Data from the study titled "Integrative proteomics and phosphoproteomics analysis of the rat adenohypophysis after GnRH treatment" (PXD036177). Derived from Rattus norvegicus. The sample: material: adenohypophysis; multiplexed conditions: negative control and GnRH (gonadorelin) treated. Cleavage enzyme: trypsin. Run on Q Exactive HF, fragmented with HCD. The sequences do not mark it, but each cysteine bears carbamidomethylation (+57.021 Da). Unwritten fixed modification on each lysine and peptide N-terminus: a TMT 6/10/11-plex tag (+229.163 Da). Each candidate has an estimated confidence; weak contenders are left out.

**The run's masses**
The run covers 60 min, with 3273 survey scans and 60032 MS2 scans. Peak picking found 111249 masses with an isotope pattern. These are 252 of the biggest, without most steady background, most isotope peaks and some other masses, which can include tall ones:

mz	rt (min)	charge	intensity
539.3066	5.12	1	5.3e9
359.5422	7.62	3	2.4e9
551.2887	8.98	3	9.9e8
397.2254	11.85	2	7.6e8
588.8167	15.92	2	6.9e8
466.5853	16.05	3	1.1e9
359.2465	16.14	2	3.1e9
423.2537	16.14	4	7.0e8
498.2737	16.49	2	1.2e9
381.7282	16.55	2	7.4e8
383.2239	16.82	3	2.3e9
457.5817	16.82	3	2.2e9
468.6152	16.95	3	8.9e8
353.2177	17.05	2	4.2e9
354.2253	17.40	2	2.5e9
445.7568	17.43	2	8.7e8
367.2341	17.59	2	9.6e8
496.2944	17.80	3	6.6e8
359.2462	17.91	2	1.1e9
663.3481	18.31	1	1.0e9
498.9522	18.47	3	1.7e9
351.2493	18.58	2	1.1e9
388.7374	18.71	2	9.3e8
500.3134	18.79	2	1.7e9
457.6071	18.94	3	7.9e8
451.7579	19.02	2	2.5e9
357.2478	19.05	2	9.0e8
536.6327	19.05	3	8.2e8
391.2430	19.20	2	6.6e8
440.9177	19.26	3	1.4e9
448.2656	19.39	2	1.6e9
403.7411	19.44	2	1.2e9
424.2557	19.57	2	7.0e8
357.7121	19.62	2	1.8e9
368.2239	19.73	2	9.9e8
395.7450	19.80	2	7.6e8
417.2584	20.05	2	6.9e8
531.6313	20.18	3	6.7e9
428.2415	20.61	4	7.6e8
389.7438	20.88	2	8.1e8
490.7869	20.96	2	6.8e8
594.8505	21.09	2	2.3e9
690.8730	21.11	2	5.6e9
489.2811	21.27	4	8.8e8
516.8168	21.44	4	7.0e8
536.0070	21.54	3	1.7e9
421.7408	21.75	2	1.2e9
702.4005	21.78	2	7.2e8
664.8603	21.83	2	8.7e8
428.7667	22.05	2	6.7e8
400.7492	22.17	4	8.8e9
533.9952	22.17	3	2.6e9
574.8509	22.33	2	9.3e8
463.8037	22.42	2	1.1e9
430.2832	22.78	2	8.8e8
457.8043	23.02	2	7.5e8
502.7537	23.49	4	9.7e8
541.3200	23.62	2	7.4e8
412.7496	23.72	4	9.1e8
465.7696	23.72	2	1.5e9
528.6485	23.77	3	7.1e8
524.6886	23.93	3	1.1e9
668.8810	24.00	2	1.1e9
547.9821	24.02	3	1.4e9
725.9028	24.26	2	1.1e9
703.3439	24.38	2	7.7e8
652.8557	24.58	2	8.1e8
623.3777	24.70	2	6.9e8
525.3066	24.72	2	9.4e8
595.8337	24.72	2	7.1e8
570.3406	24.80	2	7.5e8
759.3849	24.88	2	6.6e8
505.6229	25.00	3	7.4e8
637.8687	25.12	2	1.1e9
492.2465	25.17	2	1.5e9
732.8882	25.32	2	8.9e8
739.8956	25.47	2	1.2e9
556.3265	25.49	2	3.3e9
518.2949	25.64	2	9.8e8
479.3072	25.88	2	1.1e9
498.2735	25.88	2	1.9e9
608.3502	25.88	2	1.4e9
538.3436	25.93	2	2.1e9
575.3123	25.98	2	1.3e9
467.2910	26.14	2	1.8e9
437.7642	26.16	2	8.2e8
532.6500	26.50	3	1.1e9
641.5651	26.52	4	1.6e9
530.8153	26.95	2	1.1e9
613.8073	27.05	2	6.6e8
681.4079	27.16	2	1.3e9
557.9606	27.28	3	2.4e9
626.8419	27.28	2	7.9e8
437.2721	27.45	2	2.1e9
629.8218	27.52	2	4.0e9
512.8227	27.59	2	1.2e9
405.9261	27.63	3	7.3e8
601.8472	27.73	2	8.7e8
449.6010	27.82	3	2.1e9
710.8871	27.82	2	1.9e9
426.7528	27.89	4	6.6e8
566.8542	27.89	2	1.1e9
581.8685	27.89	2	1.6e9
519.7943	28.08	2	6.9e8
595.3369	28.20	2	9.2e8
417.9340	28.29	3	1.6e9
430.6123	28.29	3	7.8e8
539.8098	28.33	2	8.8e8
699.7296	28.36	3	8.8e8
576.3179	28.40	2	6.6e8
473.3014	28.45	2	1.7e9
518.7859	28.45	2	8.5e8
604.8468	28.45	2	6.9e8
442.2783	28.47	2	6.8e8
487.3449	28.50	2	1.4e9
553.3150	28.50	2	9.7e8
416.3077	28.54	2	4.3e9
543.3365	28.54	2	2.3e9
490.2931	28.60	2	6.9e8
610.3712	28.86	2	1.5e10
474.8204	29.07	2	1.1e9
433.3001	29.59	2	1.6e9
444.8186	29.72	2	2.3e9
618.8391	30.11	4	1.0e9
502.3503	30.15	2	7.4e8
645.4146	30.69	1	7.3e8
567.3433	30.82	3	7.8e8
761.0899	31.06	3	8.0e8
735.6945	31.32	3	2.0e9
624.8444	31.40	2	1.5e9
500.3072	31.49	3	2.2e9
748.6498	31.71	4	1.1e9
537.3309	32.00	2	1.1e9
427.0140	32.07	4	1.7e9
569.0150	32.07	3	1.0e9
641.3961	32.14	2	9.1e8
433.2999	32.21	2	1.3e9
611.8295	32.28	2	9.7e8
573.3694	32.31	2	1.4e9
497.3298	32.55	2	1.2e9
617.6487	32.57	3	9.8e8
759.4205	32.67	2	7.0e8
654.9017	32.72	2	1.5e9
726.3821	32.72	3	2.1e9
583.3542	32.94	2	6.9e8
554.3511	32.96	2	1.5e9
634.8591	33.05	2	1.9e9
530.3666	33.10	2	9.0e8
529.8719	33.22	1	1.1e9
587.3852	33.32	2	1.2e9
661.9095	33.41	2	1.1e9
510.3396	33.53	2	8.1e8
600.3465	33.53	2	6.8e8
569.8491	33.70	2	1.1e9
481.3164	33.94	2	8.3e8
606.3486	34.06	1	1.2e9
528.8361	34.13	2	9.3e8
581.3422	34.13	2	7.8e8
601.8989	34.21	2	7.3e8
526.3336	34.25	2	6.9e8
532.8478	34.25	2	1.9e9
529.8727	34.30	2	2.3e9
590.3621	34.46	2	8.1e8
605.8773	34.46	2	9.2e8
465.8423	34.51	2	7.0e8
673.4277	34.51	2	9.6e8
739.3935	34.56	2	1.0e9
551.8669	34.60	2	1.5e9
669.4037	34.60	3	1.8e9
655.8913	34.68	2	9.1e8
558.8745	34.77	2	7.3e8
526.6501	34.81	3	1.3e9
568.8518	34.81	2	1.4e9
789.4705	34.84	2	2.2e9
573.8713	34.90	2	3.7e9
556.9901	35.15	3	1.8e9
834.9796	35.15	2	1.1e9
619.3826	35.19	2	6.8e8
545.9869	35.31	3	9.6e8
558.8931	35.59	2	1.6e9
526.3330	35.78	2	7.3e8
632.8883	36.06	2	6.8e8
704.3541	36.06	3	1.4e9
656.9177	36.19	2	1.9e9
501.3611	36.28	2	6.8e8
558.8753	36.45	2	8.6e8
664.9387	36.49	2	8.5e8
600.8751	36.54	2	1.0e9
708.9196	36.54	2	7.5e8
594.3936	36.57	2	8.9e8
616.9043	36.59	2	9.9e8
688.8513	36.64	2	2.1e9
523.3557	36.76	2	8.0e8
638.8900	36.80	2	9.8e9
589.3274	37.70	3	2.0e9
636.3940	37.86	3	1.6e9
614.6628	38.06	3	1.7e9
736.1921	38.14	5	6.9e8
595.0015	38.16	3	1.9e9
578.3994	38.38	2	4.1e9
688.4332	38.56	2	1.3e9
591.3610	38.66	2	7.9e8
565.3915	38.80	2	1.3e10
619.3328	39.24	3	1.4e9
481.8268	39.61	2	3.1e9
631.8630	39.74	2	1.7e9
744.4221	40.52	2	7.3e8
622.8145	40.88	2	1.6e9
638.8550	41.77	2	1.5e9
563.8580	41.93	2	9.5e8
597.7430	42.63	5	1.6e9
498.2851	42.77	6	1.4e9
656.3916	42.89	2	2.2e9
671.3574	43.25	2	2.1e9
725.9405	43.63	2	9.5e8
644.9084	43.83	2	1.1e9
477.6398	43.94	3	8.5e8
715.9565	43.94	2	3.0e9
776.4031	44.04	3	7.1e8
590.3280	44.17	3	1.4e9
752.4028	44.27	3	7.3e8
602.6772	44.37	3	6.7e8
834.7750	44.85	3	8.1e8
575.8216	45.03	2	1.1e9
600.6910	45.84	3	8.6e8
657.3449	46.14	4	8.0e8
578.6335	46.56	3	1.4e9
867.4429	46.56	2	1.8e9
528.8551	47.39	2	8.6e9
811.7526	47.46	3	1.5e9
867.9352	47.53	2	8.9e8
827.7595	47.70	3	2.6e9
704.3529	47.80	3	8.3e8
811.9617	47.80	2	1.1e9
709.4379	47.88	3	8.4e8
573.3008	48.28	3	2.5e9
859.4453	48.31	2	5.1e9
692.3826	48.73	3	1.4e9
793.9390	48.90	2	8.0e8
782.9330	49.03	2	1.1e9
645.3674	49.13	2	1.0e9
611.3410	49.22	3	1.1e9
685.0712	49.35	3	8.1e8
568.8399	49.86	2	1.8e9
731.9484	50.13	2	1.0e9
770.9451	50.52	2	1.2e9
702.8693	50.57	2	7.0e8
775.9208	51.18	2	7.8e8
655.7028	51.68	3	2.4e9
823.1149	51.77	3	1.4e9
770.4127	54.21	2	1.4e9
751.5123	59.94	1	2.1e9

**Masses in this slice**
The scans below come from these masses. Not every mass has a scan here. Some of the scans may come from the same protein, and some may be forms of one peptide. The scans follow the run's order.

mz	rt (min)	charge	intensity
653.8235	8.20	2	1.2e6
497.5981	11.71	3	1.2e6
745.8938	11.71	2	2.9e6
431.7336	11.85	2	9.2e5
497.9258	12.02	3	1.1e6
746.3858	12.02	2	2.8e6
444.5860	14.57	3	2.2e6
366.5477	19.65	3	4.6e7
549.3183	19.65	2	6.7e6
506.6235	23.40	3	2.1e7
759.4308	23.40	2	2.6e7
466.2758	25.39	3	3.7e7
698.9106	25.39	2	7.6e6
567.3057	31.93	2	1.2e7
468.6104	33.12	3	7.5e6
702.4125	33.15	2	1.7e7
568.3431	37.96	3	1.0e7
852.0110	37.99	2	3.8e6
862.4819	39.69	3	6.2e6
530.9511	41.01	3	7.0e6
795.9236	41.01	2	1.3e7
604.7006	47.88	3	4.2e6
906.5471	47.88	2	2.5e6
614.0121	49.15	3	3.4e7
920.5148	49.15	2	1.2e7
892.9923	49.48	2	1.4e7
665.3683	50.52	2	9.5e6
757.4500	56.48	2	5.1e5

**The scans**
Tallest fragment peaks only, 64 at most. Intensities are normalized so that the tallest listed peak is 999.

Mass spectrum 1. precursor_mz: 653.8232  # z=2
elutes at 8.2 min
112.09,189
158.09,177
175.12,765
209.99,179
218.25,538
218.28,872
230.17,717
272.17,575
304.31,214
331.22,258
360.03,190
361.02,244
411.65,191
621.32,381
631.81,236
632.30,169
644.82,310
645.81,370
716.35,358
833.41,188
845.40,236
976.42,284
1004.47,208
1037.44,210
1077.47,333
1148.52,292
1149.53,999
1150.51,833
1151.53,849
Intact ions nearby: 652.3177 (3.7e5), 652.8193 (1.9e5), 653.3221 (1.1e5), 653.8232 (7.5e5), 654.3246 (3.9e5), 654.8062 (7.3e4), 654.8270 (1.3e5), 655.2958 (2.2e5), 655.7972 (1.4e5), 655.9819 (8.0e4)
Candidate: TMENQGNQR
Probability correct: 0.99
Lower-ranked matches: nothing close
Protein: Ran-binding protein 6 (Ranbp6, D4A634)
Peak identities: y_1 = 175.12, intact tag = 230.17, y_6 = 716.35, precursor-H2O^2+ = 644.82, y_8 = 976.42, b_1 = 331.22, y_7 = 845.40, b_7 = 1004.47, imm. R-NH3 = 112.09, b_5 = 833.41, y_1-NH3 = 158.09

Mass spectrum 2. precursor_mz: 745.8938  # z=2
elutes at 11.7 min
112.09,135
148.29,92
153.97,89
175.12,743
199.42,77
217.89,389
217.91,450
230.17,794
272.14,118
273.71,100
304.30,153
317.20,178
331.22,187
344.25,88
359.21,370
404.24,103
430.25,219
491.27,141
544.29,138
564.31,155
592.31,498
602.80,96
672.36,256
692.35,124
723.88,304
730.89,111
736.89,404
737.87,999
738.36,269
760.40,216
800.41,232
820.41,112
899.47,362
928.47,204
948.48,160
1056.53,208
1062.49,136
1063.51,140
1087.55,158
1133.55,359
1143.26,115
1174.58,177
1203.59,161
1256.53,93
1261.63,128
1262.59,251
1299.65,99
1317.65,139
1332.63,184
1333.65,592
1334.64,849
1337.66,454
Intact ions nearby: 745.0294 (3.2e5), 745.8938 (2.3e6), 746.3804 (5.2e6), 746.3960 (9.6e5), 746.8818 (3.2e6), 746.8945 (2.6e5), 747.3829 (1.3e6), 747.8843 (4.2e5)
Candidate: SSSTPASQNNLR
Probability correct: 0.99
Lower-ranked matches: nothing close
Protein: ADP-ribosylation factor-like protein 2-binding protein (Arl2bp, Q4V8C5)
Peak identities: intact tag = 230.17, y_1 = 175.12, b_4 = 592.31, precursor-H2O^2+ = 736.89, y_8 = 899.47, b_6 = 760.40, b_1 = 317.20, y_11 = 1174.58, b_10 = 1203.59, y_10 = 1087.55, b_3 = 491.27, imm. R-NH3 = 112.09, b_2 = 404.24, b_11-NH3 = 1299.65
Probable second peptide in the scan: EANQQQQFNR, 2+, precursor 746.38. Ions: b_2 = 430.25, b_3 = 544.29, b_4 = 672.36, y_5 = 692.35, b_5 = 800.41, y_6 = 820.41, b_6 = 928.47, b_7 = 1056.53, y_9 = 1133.55, b_9 = 1317.65

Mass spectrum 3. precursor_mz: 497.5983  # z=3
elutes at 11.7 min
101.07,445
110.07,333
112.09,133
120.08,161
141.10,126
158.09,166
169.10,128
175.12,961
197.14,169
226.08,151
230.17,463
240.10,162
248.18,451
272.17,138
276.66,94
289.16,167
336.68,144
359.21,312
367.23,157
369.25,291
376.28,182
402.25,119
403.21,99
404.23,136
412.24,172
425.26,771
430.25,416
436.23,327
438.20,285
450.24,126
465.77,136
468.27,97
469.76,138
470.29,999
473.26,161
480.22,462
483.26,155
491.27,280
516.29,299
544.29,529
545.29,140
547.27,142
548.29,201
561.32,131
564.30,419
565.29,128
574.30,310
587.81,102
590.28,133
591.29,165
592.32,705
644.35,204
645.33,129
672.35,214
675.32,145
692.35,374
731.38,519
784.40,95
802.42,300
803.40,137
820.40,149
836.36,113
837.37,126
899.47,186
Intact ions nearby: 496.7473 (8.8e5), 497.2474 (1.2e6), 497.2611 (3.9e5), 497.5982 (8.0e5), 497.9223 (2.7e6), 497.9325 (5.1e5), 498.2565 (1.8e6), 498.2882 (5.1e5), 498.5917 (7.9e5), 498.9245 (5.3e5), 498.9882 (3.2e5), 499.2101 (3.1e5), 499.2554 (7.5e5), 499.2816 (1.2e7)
Same neutral mass as scan 2, at another charge and at about the same time. Shared peaks include that scan's b_2, b_3, b_4, y_1 and y_8.
Candidate: SSSTPASQNNLR
Probability correct: 0.99
Lower-ranked matches: nothing close
Protein: ADP-ribosylation factor-like protein 2-binding protein (Arl2bp, Q4V8C5)
Peak identities: y_1 = 175.12, b_4 = 592.32, y_6 = 731.38, intact tag = 230.17, imm. Q = 101.07, b_4-H2O = 574.30, y_7 = 802.42, y_4 = 516.29, b_3 = 491.27, y_5 = 644.35, y_8 = 899.47, y_1-NH3 = 158.09, b_3-H2O = 473.26, b_2 = 404.23, imm. R-NH3 = 112.09, y_8^2+ = 450.24, y_3 = 402.25, y_11^2+ = 587.81, y_7-H2O = 784.40
Probable second peptide in the scan: EANQQQQFNR, 3+, precursor 497.92. Ions: y_2 = 289.16, b_2 = 430.25, y_3 = 436.23, b_3 = 544.29, b_4 = 672.35, y_5 = 692.35

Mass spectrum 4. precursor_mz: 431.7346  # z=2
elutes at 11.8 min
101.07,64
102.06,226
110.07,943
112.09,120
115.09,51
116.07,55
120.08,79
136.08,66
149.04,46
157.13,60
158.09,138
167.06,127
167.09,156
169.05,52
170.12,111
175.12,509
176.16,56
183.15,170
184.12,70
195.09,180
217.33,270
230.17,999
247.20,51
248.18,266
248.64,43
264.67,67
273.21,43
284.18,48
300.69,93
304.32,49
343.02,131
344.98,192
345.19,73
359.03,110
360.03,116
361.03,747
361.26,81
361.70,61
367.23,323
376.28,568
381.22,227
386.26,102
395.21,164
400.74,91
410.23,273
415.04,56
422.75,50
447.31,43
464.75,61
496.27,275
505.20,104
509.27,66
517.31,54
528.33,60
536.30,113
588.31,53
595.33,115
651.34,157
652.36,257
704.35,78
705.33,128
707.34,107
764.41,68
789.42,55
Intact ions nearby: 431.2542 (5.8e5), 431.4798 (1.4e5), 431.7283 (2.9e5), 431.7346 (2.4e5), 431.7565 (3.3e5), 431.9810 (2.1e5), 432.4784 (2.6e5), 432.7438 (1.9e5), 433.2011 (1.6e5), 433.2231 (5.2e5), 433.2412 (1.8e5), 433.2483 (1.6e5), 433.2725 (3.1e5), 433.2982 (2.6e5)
Candidate: unidentified

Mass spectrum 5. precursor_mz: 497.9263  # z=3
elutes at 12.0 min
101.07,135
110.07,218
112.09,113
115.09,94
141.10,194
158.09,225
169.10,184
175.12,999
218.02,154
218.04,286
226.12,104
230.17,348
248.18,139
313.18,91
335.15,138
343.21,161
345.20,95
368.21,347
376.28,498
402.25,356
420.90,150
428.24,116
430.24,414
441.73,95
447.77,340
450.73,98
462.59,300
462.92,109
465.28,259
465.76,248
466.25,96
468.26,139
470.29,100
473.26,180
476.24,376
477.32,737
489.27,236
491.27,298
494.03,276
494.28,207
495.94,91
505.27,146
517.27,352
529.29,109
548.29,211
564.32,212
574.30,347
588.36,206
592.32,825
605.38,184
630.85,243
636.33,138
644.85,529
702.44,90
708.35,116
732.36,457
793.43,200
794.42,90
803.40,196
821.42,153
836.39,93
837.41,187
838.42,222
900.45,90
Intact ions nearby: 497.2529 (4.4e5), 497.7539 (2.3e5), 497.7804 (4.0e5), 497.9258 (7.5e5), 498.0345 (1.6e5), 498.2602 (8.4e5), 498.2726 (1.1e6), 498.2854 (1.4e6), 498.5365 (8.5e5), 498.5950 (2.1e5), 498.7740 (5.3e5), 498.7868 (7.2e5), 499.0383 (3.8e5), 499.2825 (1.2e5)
Compared with scan 3, this peptide measures about 0.98 Da heavier. Recurring here: scan 3's b_3, b_4, y_1 and y_3. Shifted by that mass, divided by the ion's charge: that scan's y_4 to 517.27, y_6 to 732.36, y_7 to 803.40, y_8 to 900.45, y_8^2+ to 450.73.
Candidate: SSSTPASQN[Deamidated]NLR
Probability correct: 0.98
Lower-ranked matches: nothing close
Protein: ADP-ribosylation factor-like protein 2-binding protein (Arl2bp, Q4V8C5)
Peak identities: y_1 = 175.12, b_4 = 592.32, y_6 = 732.36, y_3 = 402.25, y_4 = 517.27, intact tag = 230.17, b_4-H2O = 574.30, b_3 = 491.27, y_1-NH3 = 158.09, a_4 = 564.32, y_7 = 803.40, b_3-H2O = 473.26, imm. Q = 101.07, imm. R-NH3 = 112.09, y_8^2+ = 450.73, y_8-H2O^2+ = 441.73, y_8 = 900.45

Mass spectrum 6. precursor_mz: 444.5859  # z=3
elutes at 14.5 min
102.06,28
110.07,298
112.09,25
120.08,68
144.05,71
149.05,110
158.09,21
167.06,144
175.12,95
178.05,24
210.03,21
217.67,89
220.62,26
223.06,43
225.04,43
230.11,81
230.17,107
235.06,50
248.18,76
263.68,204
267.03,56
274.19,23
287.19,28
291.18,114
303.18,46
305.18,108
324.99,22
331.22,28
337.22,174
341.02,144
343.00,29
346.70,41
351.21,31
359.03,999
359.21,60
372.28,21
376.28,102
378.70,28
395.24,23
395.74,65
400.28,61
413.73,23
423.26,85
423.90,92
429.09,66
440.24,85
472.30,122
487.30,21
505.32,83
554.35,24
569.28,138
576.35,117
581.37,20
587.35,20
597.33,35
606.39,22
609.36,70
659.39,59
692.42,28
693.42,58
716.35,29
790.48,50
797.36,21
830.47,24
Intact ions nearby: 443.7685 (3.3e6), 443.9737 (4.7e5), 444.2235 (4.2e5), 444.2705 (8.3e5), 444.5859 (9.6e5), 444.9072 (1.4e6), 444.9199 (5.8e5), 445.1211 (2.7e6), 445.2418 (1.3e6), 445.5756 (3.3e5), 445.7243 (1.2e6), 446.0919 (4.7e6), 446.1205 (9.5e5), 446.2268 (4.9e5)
Candidate: ELHM[Oxidation]AEK
Probability correct: 0.85
Lower-ranked matches: nothing close
Protein: Golgin subfamily A member 4 (Golga4, Q5U4E6)
Peak identities: imm. H = 110.07, b_2 = 472.30, y_3 = 576.35, b_3^2+ = 305.18, intact tag = 230.17, y_1 = 376.28, precursor-CH4SO^3+ = 423.26, y_2 = 505.32, b_3 = 609.36, b_1 = 359.21, y_4-CH4SO = 659.39, b_4^2+ = 378.70, imm. E = 102.06, a_1 = 331.22, y_2-H2O = 487.30, a_3 = 581.37

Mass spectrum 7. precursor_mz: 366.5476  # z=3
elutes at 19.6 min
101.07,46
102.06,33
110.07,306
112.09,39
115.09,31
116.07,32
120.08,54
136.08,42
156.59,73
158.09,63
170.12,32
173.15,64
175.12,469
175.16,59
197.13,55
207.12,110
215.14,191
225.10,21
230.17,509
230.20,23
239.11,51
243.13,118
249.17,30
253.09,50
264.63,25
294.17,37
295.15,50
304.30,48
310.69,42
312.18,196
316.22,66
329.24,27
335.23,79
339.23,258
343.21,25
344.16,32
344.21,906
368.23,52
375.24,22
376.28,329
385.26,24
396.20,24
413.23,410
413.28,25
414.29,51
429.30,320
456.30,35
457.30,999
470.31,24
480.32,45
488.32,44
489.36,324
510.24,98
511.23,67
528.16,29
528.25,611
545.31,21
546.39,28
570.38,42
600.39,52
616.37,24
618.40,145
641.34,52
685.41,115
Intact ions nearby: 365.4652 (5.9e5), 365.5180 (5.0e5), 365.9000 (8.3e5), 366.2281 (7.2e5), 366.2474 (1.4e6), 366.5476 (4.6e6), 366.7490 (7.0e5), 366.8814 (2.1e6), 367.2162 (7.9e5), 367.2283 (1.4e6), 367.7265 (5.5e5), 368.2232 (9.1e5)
Candidate: NLLDTHR
Probability correct: 0.99
Lower-ranked matches: nothing close
Protein: Sterol O-acyltransferase 1 (Soat1, O70536)
Peak identities: b_2 = 457.30, b_1 = 344.21, y_4 = 528.25, intact tag = 230.17, y_1 = 175.12, y_3 = 413.23, a_2 = 429.30, imm. H = 110.07, y_2 = 312.18, b_4 = 685.41, y_3^2+ = 207.12, y_4-H2O = 510.24, y_2^2+ = 156.59, y_4-NH3 = 511.23, a_1 = 316.22, y_1-NH3 = 158.09, y_5 = 641.34, TH internal = 239.11, y_2-NH3 = 295.15, b_3 = 570.38, imm. R-NH3 = 112.09, y_2-H2O = 294.17, y_4^2+ = 264.63, y_3-NH3 = 396.20

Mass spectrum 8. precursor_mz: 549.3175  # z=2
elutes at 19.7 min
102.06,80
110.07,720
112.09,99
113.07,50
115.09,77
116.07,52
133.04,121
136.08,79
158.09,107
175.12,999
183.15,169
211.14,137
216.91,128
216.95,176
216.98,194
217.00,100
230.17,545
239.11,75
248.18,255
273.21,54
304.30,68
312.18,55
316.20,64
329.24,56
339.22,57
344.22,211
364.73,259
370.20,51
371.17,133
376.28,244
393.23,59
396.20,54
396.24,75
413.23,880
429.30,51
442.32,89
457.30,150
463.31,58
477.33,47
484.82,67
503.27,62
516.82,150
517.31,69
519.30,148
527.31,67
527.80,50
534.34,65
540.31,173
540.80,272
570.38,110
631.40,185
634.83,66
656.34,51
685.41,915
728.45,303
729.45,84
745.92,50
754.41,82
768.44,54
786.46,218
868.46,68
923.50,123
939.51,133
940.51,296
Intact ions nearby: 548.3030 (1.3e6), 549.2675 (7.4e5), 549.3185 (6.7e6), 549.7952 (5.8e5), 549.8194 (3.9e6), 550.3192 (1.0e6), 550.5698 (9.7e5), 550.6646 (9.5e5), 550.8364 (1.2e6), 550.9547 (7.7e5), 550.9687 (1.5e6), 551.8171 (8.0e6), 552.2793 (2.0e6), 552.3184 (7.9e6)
The same neutral mass as scan 7, at another charge and at about the same time. The peaks in common include that scan's b_1, b_2, b_3, b_4, y_1, y_2 and y_3.
Candidate: NLLDTHR
Probability correct: 0.95
Lower-ranked matches: nothing close
Protein: Sterol O-acyltransferase 1 (Soat1, O70536)
Peak identities: y_1 = 175.12, b_4 = 685.41, y_3 = 413.23, imm. H = 110.07, intact tag = 230.17, precursor-NH3^2+ = 540.80, b_5 = 786.46, b_1 = 344.22, precursor-H2O^2+ = 540.31, b_2 = 457.30, b_6 = 923.50, b_3 = 570.38, y_1-NH3 = 158.09, imm. R-NH3 = 112.09, y_6 = 754.41, TH internal = 239.11, y_2 = 312.18, b_5-H2O = 768.44, y_3-NH3 = 396.20, a_2 = 429.30

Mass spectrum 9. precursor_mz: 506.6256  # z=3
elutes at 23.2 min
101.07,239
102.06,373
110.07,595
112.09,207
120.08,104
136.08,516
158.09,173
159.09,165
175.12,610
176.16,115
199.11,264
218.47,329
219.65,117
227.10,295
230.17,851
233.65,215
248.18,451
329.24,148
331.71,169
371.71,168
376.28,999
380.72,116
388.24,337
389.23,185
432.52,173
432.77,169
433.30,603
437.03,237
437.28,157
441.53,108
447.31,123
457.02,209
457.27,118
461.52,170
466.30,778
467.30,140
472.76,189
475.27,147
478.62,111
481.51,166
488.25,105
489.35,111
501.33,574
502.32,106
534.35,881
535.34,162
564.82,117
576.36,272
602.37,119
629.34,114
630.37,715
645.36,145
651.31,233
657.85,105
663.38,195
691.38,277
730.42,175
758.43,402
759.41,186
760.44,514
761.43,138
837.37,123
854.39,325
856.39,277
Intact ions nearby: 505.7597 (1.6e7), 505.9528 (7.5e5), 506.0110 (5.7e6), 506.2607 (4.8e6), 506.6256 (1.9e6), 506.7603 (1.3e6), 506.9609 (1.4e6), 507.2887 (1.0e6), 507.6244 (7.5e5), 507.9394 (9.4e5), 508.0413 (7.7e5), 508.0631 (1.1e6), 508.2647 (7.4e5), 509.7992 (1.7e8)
Candidate: SALEQPETGK
Probability correct: 0.99
Lower-ranked matches: nothing close
Protein: Zinc finger CCCH-type containing 4 (Zc3h4, A0A8I6G746)
Peak identities: y_1 = 376.28, y_3 = 534.35, intact tag = 230.17, b_4 = 630.37, y_2 = 433.30, b_3 = 501.33, y_5 = 760.44, b_5 = 758.43, imm. E = 102.06, b_2 = 388.24, imm. Q = 101.07, y_5-H2O^2+ = 371.71, y_5^2+ = 380.72

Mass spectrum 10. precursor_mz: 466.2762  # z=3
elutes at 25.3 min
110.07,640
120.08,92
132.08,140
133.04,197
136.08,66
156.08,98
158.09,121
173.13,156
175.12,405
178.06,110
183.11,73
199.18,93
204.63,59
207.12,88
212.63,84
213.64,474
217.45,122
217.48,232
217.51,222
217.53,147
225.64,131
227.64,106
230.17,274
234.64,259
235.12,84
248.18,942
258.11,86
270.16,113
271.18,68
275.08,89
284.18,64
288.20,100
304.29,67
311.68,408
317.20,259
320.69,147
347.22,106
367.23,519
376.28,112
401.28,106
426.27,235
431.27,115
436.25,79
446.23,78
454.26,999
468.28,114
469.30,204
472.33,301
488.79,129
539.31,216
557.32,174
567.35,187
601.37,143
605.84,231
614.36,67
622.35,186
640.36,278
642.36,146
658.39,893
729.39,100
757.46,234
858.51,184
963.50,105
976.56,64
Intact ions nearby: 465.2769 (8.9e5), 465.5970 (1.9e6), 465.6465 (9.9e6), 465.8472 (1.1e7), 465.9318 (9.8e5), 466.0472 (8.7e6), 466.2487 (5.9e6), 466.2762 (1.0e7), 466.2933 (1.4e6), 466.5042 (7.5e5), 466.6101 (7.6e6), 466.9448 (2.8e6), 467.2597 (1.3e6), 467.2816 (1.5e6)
Candidate: HTATVGEALLR
Probability correct: 0.99
Lower-ranked matches: nothing close
Protein: Golgin subfamily A member 4 (Golga4, Q5U4E6)
Peak identities: y_6 = 658.39, imm. H = 110.07, b_1 = 367.23, b_4-H2O^2+ = 311.68, y_1 = 175.12, y_4 = 472.33, b_4 = 640.36, intact tag = 230.17, b_2^2+ = 234.64, y_7 = 757.46, b_3 = 539.31, b_4-H2O = 622.35, y_8 = 858.51, b_4^2+ = 320.69, y_5 = 601.37, b_2-H2O^2+ = 225.64, y_1-NH3 = 158.09, b_2 = 468.28, b_3^2+ = 270.16, y_3 = 401.28, y_2 = 288.20, GEA internal = 258.11, y_2-NH3 = 271.18

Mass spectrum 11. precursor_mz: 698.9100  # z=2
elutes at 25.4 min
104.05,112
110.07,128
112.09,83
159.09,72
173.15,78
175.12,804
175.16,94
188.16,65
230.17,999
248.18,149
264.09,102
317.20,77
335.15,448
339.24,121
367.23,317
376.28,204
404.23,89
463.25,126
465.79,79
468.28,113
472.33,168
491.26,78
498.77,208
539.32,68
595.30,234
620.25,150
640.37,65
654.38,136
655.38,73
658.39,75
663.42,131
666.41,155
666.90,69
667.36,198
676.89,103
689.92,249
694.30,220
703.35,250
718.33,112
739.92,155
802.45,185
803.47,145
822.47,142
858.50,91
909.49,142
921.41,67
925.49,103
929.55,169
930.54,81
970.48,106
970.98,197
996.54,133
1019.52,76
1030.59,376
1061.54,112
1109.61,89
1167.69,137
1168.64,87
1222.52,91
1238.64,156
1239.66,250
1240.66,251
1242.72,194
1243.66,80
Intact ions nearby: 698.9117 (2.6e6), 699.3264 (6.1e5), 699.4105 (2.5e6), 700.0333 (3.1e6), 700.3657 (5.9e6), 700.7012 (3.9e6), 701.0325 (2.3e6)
The same neutral mass as scan 10, at another charge and at about the same time. The peaks in common include scan 10's b_1, b_2, b_3, b_4, y_1, y_4, y_6 and y_8.
Candidate: HTATVGEALLR
Probability correct: 0.99
Lower-ranked matches: nothing close
Protein: Golgin subfamily A member 4 (Golga4, Q5U4E6)
Peak identities: intact tag = 230.17, y_1 = 175.12, y_10 = 1030.59, b_1 = 367.23, b_8^2+ = 498.77, y_9 = 929.55, y_4 = 472.33, b_8 = 996.54, imm. H = 110.07, b_7^2+ = 463.25, a_1 = 339.24, b_2 = 468.28, b_7 = 925.49, y_8 = 858.50, b_9 = 1109.61, imm. R-NH3 = 112.09, y_6 = 658.39, b_3 = 539.32, b_4 = 640.37

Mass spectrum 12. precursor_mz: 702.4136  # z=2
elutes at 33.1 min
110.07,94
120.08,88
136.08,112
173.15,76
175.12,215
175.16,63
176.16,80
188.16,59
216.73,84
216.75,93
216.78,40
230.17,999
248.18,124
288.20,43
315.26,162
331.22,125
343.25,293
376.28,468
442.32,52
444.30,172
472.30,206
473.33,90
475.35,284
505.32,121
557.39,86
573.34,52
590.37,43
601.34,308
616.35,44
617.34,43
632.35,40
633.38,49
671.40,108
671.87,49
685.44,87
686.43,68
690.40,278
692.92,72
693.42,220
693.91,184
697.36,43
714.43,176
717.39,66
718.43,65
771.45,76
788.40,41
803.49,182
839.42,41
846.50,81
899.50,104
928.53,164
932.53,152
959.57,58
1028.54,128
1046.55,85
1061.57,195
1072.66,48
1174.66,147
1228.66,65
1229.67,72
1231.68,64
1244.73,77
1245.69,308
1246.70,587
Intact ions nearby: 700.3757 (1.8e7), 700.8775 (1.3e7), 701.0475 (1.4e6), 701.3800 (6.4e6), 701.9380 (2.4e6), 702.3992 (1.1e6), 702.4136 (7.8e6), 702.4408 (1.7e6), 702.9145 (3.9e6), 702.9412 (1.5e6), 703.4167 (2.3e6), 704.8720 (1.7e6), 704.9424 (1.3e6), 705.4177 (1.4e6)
Candidate: LEELGQEK
Probability correct: 0.99
Lower-ranked matches: nothing close
Protein: Golgin subfamily A member 4 (Golga4, Q5U4E6)
Peak identities: intact tag = 230.17, y_1 = 376.28, b_3 = 601.34, b_1 = 343.25, y_4 = 690.40, b_2 = 472.30, y_7 = 1061.57, y_5 = 803.49, b_4 = 714.43, a_2 = 444.30, a_1 = 315.26, y_6 = 932.53, b_7 = 1028.54, y_2 = 505.32, b_6 = 899.50, b_5 = 771.45, a_4 = 686.43, a_3 = 573.34, y_3 = 633.38, y_3-NH3 = 616.35
Probable second peptide in the scan: TLLQQDVK, 2+, precursor 701.94. Ions: y_2 = 475.35, b_3 = 557.39, y_3 = 590.37, b_4 = 685.44, y_4 = 718.43, b_6 = 928.53, y_6 = 959.57, y_7 = 1072.66

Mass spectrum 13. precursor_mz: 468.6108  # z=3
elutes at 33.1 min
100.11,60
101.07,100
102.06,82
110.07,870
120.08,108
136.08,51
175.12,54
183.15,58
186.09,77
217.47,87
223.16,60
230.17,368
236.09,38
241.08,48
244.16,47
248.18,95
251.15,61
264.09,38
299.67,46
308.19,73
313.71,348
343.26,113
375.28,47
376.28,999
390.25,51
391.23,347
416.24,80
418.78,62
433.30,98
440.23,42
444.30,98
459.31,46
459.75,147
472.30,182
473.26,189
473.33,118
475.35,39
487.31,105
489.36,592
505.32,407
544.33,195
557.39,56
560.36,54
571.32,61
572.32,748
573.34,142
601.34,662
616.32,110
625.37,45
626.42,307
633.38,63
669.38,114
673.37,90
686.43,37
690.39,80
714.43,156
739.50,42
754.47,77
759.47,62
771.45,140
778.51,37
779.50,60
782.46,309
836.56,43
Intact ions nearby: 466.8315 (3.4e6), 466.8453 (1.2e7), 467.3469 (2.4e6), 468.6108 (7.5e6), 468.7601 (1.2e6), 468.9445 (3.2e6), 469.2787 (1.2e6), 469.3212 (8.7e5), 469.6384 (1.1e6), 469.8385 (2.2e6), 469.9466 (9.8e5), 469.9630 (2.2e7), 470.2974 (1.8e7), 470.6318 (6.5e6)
Same neutral mass as scan 12, at another charge and at about the same time. Shared peaks include that scan's b_2, b_3, b_4, b_5, y_1, y_2, y_3 and y_4.
Candidate: LEELGQEK
Probability correct: 0.99
Lower-ranked matches: nothing close
Protein: Golgin subfamily A member 4 (Golga4, Q5U4E6)
Peak identities: y_1 = 376.28, b_3 = 601.34, y_2 = 505.32, intact tag = 230.17, b_2 = 472.30, b_4 = 714.43, a_3 = 573.34, b_5 = 771.45, b_1 = 343.26, y_2-H2O = 487.31, imm. Q = 101.07, a_2 = 444.30, y_4-NH3 = 673.37, imm. E = 102.06, y_4 = 690.39, y_3-H2O^2+ = 308.19, y_3 = 633.38, y_2-H2O^2+ = 244.16, a_4 = 686.43

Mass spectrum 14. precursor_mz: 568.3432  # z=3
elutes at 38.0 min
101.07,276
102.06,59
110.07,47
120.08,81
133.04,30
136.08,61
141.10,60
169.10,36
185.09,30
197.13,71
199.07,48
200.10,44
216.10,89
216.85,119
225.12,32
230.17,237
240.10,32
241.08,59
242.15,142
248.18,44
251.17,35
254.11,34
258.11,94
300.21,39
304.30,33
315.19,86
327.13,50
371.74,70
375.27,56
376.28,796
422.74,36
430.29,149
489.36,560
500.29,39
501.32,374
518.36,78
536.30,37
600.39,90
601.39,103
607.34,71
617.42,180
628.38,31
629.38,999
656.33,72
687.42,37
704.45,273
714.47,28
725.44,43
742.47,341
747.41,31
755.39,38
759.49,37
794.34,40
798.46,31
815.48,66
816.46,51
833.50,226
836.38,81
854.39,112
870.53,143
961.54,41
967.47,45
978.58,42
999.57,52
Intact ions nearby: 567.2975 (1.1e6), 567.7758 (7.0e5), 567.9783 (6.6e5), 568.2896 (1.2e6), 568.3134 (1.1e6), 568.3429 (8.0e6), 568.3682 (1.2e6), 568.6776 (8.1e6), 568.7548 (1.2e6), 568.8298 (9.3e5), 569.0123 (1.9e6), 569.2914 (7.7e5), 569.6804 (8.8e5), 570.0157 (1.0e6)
Candidate: SLAQLQESQLK
Probability correct: 0.99
Lower-ranked matches: nothing close
Protein: Golgin subfamily A member 4 (Golga4, Q5U4E6)
Peak identities: b_4 = 629.38, y_1 = 376.28, y_2 = 489.36, b_3 = 501.32, b_5 = 742.47, imm. Q = 101.07, y_4 = 704.45, intact tag = 230.17, y_5 = 833.50, y_3 = 617.42, b_2 = 430.29, b_6 = 870.53, QL internal = 242.15, a_4 = 601.39, QE internal = 258.11, y_3-NH3 = 600.39, SQ internal = 216.10, y_5-H2O = 815.48, imm. E = 102.06, b_7 = 999.57, AQ internal = 200.10, b_5-NH3 = 725.44, y_4-NH3 = 687.42, QE-H2O internal = 240.10, a_5 = 714.47

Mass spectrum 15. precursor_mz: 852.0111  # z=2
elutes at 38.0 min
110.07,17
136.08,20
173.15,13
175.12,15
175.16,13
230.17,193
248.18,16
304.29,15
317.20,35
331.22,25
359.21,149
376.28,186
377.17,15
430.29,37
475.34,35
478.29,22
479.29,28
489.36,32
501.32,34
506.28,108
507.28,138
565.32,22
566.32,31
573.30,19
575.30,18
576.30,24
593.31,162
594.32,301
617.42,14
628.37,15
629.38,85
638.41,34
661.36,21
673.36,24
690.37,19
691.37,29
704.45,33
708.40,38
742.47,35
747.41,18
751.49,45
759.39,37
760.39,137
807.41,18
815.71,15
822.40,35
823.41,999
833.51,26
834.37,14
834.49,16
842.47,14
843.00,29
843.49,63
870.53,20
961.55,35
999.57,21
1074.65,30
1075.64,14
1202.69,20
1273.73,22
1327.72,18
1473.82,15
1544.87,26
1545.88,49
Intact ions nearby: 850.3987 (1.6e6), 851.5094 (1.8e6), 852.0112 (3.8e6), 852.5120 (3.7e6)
The same neutral mass as scan 14, at another charge and at about the same time. Recurring here: scan 14's b_4, b_5, b_6, b_7, y_1, y_2, y_3 and y_4.
Candidate: SLAQLQESQLK
Probability correct: 0.99
Lower-ranked matches: nothing close
Protein: Golgin subfamily A member 4 (Golga4, Q5U4E6)
Peak identities: intact tag = 230.17, y_1 = 376.28, b_4 = 629.38, precursor-NH3^2+ = 843.49, b_2 = 430.29, y_6 = 961.55, b_1 = 317.20, b_5 = 742.47, b_3 = 501.32, y_4 = 704.45, y_2 = 489.36, y_7 = 1074.65, precursor-H2O^2+ = 843.00, y_9 = 1273.73, b_7 = 999.57, y_8 = 1202.69, b_6 = 870.53, b_10 = 1327.72, y_9-H2O^2+ = 628.37, y_3 = 617.42

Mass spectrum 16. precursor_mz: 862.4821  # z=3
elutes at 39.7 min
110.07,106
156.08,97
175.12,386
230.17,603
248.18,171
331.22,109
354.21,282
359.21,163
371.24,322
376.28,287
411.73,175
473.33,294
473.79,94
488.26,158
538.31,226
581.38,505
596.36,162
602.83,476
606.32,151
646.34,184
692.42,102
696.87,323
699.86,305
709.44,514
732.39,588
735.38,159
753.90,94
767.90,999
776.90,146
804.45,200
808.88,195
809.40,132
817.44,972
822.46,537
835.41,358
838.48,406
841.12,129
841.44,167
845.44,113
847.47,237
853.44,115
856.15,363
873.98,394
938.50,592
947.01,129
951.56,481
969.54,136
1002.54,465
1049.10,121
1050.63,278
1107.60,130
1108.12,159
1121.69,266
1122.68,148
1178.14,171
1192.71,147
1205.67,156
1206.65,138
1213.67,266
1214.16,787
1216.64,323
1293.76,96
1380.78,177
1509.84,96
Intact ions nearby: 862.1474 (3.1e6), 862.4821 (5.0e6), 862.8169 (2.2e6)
Candidate: EETKEESTAAVLEQPIPVR isolated at M+1
Probability correct: 0.99
Lower-ranked matches: nothing close
Protein: Exosome complex component 10 (Exosc10, D4A1X2)
Peak identities: b_10^2+ = 767.90, b_11^2+ = 817.44, intact tag = 230.17, b_13^2+ = 938.50, b_9^2+ = 732.39, y_6 = 709.44, y_5 = 581.38, y_8 = 951.56, b_6^2+ = 602.83, b_14^2+ = 1002.54, y_7 = 838.48, b_12^2+ = 873.98, y_1 = 175.12, precursor-H2O^3+ = 856.15, b_8^2+ = 696.87, y_3 = 371.24, y_3-NH3 = 354.21, y_9 = 1050.63, y_10 = 1121.69, b_5^2+ = 538.31, b_7^2+ = 646.34, y_13 = 1380.78, b_1 = 359.21, b_2 = 488.26, b_18^2+ = 1205.67, y_11 = 1192.71, b_16^2+ = 1107.60, y_17^2+ = 1049.10, a_1 = 331.22, y_6-NH3 = 692.42, y_12 = 1293.76, y_14 = 1509.84, b_4^2+ = 473.79

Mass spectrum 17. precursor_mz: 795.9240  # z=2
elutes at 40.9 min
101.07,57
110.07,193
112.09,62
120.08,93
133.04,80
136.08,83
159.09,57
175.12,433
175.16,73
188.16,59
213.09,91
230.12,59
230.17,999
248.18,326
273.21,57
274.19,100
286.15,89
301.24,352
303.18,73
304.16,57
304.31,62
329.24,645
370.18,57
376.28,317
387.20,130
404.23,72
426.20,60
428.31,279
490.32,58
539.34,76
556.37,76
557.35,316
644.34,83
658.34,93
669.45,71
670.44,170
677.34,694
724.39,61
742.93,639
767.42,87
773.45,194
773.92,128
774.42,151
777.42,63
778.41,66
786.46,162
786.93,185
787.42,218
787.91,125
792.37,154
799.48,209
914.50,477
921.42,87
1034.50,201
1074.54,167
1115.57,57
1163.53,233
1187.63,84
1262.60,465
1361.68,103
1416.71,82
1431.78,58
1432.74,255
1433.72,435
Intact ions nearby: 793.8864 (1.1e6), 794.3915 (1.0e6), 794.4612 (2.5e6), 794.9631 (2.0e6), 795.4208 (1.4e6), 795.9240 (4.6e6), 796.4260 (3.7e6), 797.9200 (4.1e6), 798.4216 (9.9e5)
Candidate: VVELEDCITQR
Probability correct: 0.99
Lower-ranked matches: nothing close
Protein: Golgin subfamily A member 4 (Golga4, Q5U4E6)
Peak identities: intact tag = 230.17, y_5 = 677.34, b_1 = 329.24, b_6 = 914.50, y_10 = 1262.60, y_1 = 175.12, a_1 = 301.24, b_3 = 557.35, b_2 = 428.31, y_9 = 1163.53, precursor-NH3^2+ = 787.42, b_5 = 799.48, y_8 = 1034.50, b_4 = 670.44, b_7 = 1074.54, y_6 = 792.37, y_3-NH3 = 387.20, y_2-NH3 = 286.15, y_7 = 921.42, b_8 = 1187.63, b_10 = 1416.71, imm. C(cam) = 133.04, b_3-H2O = 539.34, y_2 = 303.18, y_3 = 404.23, imm. R-NH3 = 112.09, TQ internal = 230.12, imm. Q = 101.07

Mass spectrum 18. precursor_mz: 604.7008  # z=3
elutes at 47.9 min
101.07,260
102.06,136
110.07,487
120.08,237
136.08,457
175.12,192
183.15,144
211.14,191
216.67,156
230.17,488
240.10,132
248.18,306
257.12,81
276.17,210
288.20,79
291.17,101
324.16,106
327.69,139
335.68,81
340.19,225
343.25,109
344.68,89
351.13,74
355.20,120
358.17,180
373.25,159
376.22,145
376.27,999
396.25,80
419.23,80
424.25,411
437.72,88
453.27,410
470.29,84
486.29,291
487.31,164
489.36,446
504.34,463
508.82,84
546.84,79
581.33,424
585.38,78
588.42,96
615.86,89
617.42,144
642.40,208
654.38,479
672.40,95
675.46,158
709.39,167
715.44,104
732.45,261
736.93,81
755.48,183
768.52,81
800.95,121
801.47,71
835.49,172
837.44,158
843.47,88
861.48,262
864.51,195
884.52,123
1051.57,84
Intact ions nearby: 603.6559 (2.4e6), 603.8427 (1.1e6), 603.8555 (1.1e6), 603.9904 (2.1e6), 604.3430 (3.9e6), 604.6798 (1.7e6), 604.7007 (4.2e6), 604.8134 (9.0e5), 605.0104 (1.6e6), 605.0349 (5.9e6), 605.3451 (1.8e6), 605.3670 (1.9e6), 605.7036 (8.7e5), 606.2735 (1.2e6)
Candidate: GAQPAPLLCSVLK
Probability correct: 0.99
Lower-ranked matches: nothing close
Protein: Leucine-rich repeat-containing protein 41 (Lrrc41, Q5M9H1)
Peak identities: y_1 = 376.27, intact tag = 230.17, b_5 = 654.38, y_2 = 489.36, b_3 = 486.29, imm. Q = 101.07, b_7 = 864.51, y_5 = 835.49, y_4 = 675.46, y_3 = 588.42

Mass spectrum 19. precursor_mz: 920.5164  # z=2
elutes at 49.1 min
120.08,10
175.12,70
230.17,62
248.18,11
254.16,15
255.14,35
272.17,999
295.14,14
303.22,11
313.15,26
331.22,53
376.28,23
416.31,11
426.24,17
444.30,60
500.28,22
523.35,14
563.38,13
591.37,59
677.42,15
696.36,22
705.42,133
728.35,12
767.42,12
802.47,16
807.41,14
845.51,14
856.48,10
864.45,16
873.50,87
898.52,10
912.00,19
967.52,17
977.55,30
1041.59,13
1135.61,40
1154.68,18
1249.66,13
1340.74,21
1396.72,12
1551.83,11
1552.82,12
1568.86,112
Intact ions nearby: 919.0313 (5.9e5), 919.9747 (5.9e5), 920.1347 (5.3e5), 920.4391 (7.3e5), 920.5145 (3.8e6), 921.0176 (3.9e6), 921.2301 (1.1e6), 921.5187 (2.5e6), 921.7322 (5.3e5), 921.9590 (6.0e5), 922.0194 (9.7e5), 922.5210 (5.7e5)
Candidate: TLFNPAPAIADLDPR
Probability correct: 0.99
Lower-ranked matches: nothing close
Protein: Ribokinase (Rbks, A6HA35)
Peak identities: y_2 = 272.17, b_4 = 705.42, b_13 = 1568.86, b_6 = 873.50, y_1 = 175.12, intact tag = 230.17, b_2 = 444.30, b_3 = 591.37, b_1 = 331.22, y_11 = 1135.61, y_2-NH3 = 255.14, y_4 = 500.28, b_11 = 1340.74, precursor-NH3^2+ = 912.00, b_9 = 1154.68, y_9 = 967.52, b_5 = 802.47, a_4 = 677.42, y_2-H2O = 254.16, a_6 = 845.51, a_3 = 563.38, y_12 = 1249.66, b_8 = 1041.59, y_13 = 1396.72, b_13-NH3 isotope = 1552.82, b_13-NH3 = 1551.83, a_2 = 416.31, a_1 = 303.22, imm. F = 120.08, b_6-NH3 = 856.48

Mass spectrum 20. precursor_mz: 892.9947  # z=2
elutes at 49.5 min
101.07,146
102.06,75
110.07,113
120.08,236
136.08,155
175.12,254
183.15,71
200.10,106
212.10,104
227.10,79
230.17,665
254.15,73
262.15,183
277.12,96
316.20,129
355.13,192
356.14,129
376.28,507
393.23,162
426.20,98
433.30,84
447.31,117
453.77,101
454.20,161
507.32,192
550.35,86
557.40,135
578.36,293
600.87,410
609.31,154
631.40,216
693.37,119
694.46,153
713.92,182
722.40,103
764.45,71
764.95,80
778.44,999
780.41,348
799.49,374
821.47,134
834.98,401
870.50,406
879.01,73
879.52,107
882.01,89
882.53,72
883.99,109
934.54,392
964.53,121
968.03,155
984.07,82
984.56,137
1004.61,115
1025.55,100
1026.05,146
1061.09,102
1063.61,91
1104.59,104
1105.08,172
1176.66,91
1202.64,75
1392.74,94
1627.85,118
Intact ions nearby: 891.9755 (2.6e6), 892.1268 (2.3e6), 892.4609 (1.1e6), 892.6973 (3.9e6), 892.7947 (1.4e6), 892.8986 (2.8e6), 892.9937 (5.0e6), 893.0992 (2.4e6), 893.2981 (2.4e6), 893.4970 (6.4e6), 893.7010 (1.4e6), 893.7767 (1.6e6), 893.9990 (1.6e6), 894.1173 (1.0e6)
Candidate: YSELVTAFQTLQR
Probability correct: 0.90
Lower-ranked matches: nothing close
Protein: Golgin subfamily A member 4 (Golga4, Q5U4E6)
Peak identities: intact tag = 230.17, y_1 = 175.12, imm. F = 120.08, b_1 = 393.23, imm. Y = 136.08, b_3 = 609.31, imm. Q = 101.07, b_5 = 821.47, y_8 = 964.53, precursor-H2O^2+ = 883.99, b_4 = 722.40, y_12 = 1392.74, y_9 = 1063.61, y_10 = 1176.66, imm. E = 102.06

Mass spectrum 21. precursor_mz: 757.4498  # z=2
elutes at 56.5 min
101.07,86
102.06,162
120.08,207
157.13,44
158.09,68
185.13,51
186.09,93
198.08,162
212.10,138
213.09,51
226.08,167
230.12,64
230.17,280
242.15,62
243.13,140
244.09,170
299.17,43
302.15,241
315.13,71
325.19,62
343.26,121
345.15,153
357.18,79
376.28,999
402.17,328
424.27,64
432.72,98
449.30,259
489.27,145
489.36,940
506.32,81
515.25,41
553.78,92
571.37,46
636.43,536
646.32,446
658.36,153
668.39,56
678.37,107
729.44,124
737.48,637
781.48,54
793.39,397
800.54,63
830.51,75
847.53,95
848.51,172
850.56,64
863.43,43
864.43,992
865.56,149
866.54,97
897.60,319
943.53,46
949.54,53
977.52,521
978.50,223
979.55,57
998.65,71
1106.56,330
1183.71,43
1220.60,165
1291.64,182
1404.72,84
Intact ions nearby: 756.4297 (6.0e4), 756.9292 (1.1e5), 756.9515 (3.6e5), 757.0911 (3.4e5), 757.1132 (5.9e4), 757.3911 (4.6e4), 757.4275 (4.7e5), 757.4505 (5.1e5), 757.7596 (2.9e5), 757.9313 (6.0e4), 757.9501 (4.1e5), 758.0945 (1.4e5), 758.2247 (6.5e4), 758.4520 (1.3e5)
Candidate: DLLWFFSK
Probability correct: 0.35
Lower-ranked matches: LM[Oxidation]ARCFLK isolated at M+1 (prob. 0.05)
Protein: Sterol O-acyltransferase 1 (Soat1, O70536), if the peptide is right
Peak identities (top candidate): y_1 = 376.28, intact tag = 230.17, imm. F = 120.08, b_3 = 571.37, y_5 = 943.53
Probable second peptide in the scan: LYGDDALENALQTFIK, 3+, precursor 757.09. Ions: y_2 = 489.36, b_2 = 506.32, y_3 = 636.43, b_4 = 678.37, y_4 = 737.48, b_5 = 793.39, b_6 = 864.43, b_7 = 977.52, b_8 = 1106.56, b_9 = 1220.60, b_10 = 1291.64, b_11 = 1404.72

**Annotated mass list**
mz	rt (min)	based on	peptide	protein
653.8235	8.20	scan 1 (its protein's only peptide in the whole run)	TMENQGNQR	Ranbp6 (rests on one peptide)
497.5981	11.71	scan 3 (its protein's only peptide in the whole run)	SSSTPASQNNLR	Arl2bp (rests on one peptide)
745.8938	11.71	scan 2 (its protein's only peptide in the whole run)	SSSTPASQNNLR	Arl2bp (rests on one peptide)
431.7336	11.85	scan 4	unknown	-
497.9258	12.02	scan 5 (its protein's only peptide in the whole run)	SSSTPASQN[Deamidated]NLR	Arl2bp (rests on one peptide)
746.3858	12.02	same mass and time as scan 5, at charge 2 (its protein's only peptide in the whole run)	SSSTPASQN[Deamidated]NLR	Arl2bp (rests on one peptide)
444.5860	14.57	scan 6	ELHM[Oxidation]AEK	Golga4
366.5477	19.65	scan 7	NLLDTHR	Soat1
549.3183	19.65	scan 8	NLLDTHR	Soat1
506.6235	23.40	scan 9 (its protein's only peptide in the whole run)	SALEQPETGK	Zc3h4 (rests on one peptide)
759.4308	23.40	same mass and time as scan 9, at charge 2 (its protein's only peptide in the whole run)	SALEQPETGK	Zc3h4 (rests on one peptide)
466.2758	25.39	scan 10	HTATVGEALLR	Golga4
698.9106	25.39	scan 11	HTATVGEALLR	Golga4
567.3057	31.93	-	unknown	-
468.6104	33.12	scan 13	LEELGQEK	Golga4
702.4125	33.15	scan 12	LEELGQEK	Golga4
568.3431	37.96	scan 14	SLAQLQESQLK	Golga4
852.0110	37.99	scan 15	SLAQLQESQLK	Golga4
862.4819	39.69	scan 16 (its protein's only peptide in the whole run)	EETKEESTAAVLEQPIPVR isolated at M+1	Exosc10 (rests on one peptide)
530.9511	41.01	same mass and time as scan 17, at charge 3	VVELEDCITQR	Golga4
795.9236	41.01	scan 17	VVELEDCITQR	Golga4
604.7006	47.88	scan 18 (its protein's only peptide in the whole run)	GAQPAPLLCSVLK	Lrrc41 (rests on one peptide)
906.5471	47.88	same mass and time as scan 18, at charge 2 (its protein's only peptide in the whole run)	GAQPAPLLCSVLK	Lrrc41 (rests on one peptide)
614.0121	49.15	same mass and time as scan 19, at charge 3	TLFNPAPAIADLDPR	Rbks
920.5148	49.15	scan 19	TLFNPAPAIADLDPR	Rbks
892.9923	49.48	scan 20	YSELVTAFQTLQR	Golga4
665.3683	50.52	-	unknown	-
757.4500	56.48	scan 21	DLLWFFSK (only a guess)	Soat1, if the peptide is right

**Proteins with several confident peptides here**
- Scans 6, 10, 11, 12, 13, 14, 15, 17 and 20: 6 peptides of Golgin subfamily A member 4 (Golga4, Q5U4E6). These scans cover residues 189-201, 382-388, 925-935, 1297-1307, 1561-1571 and 1603-1610 of its 2259 residues.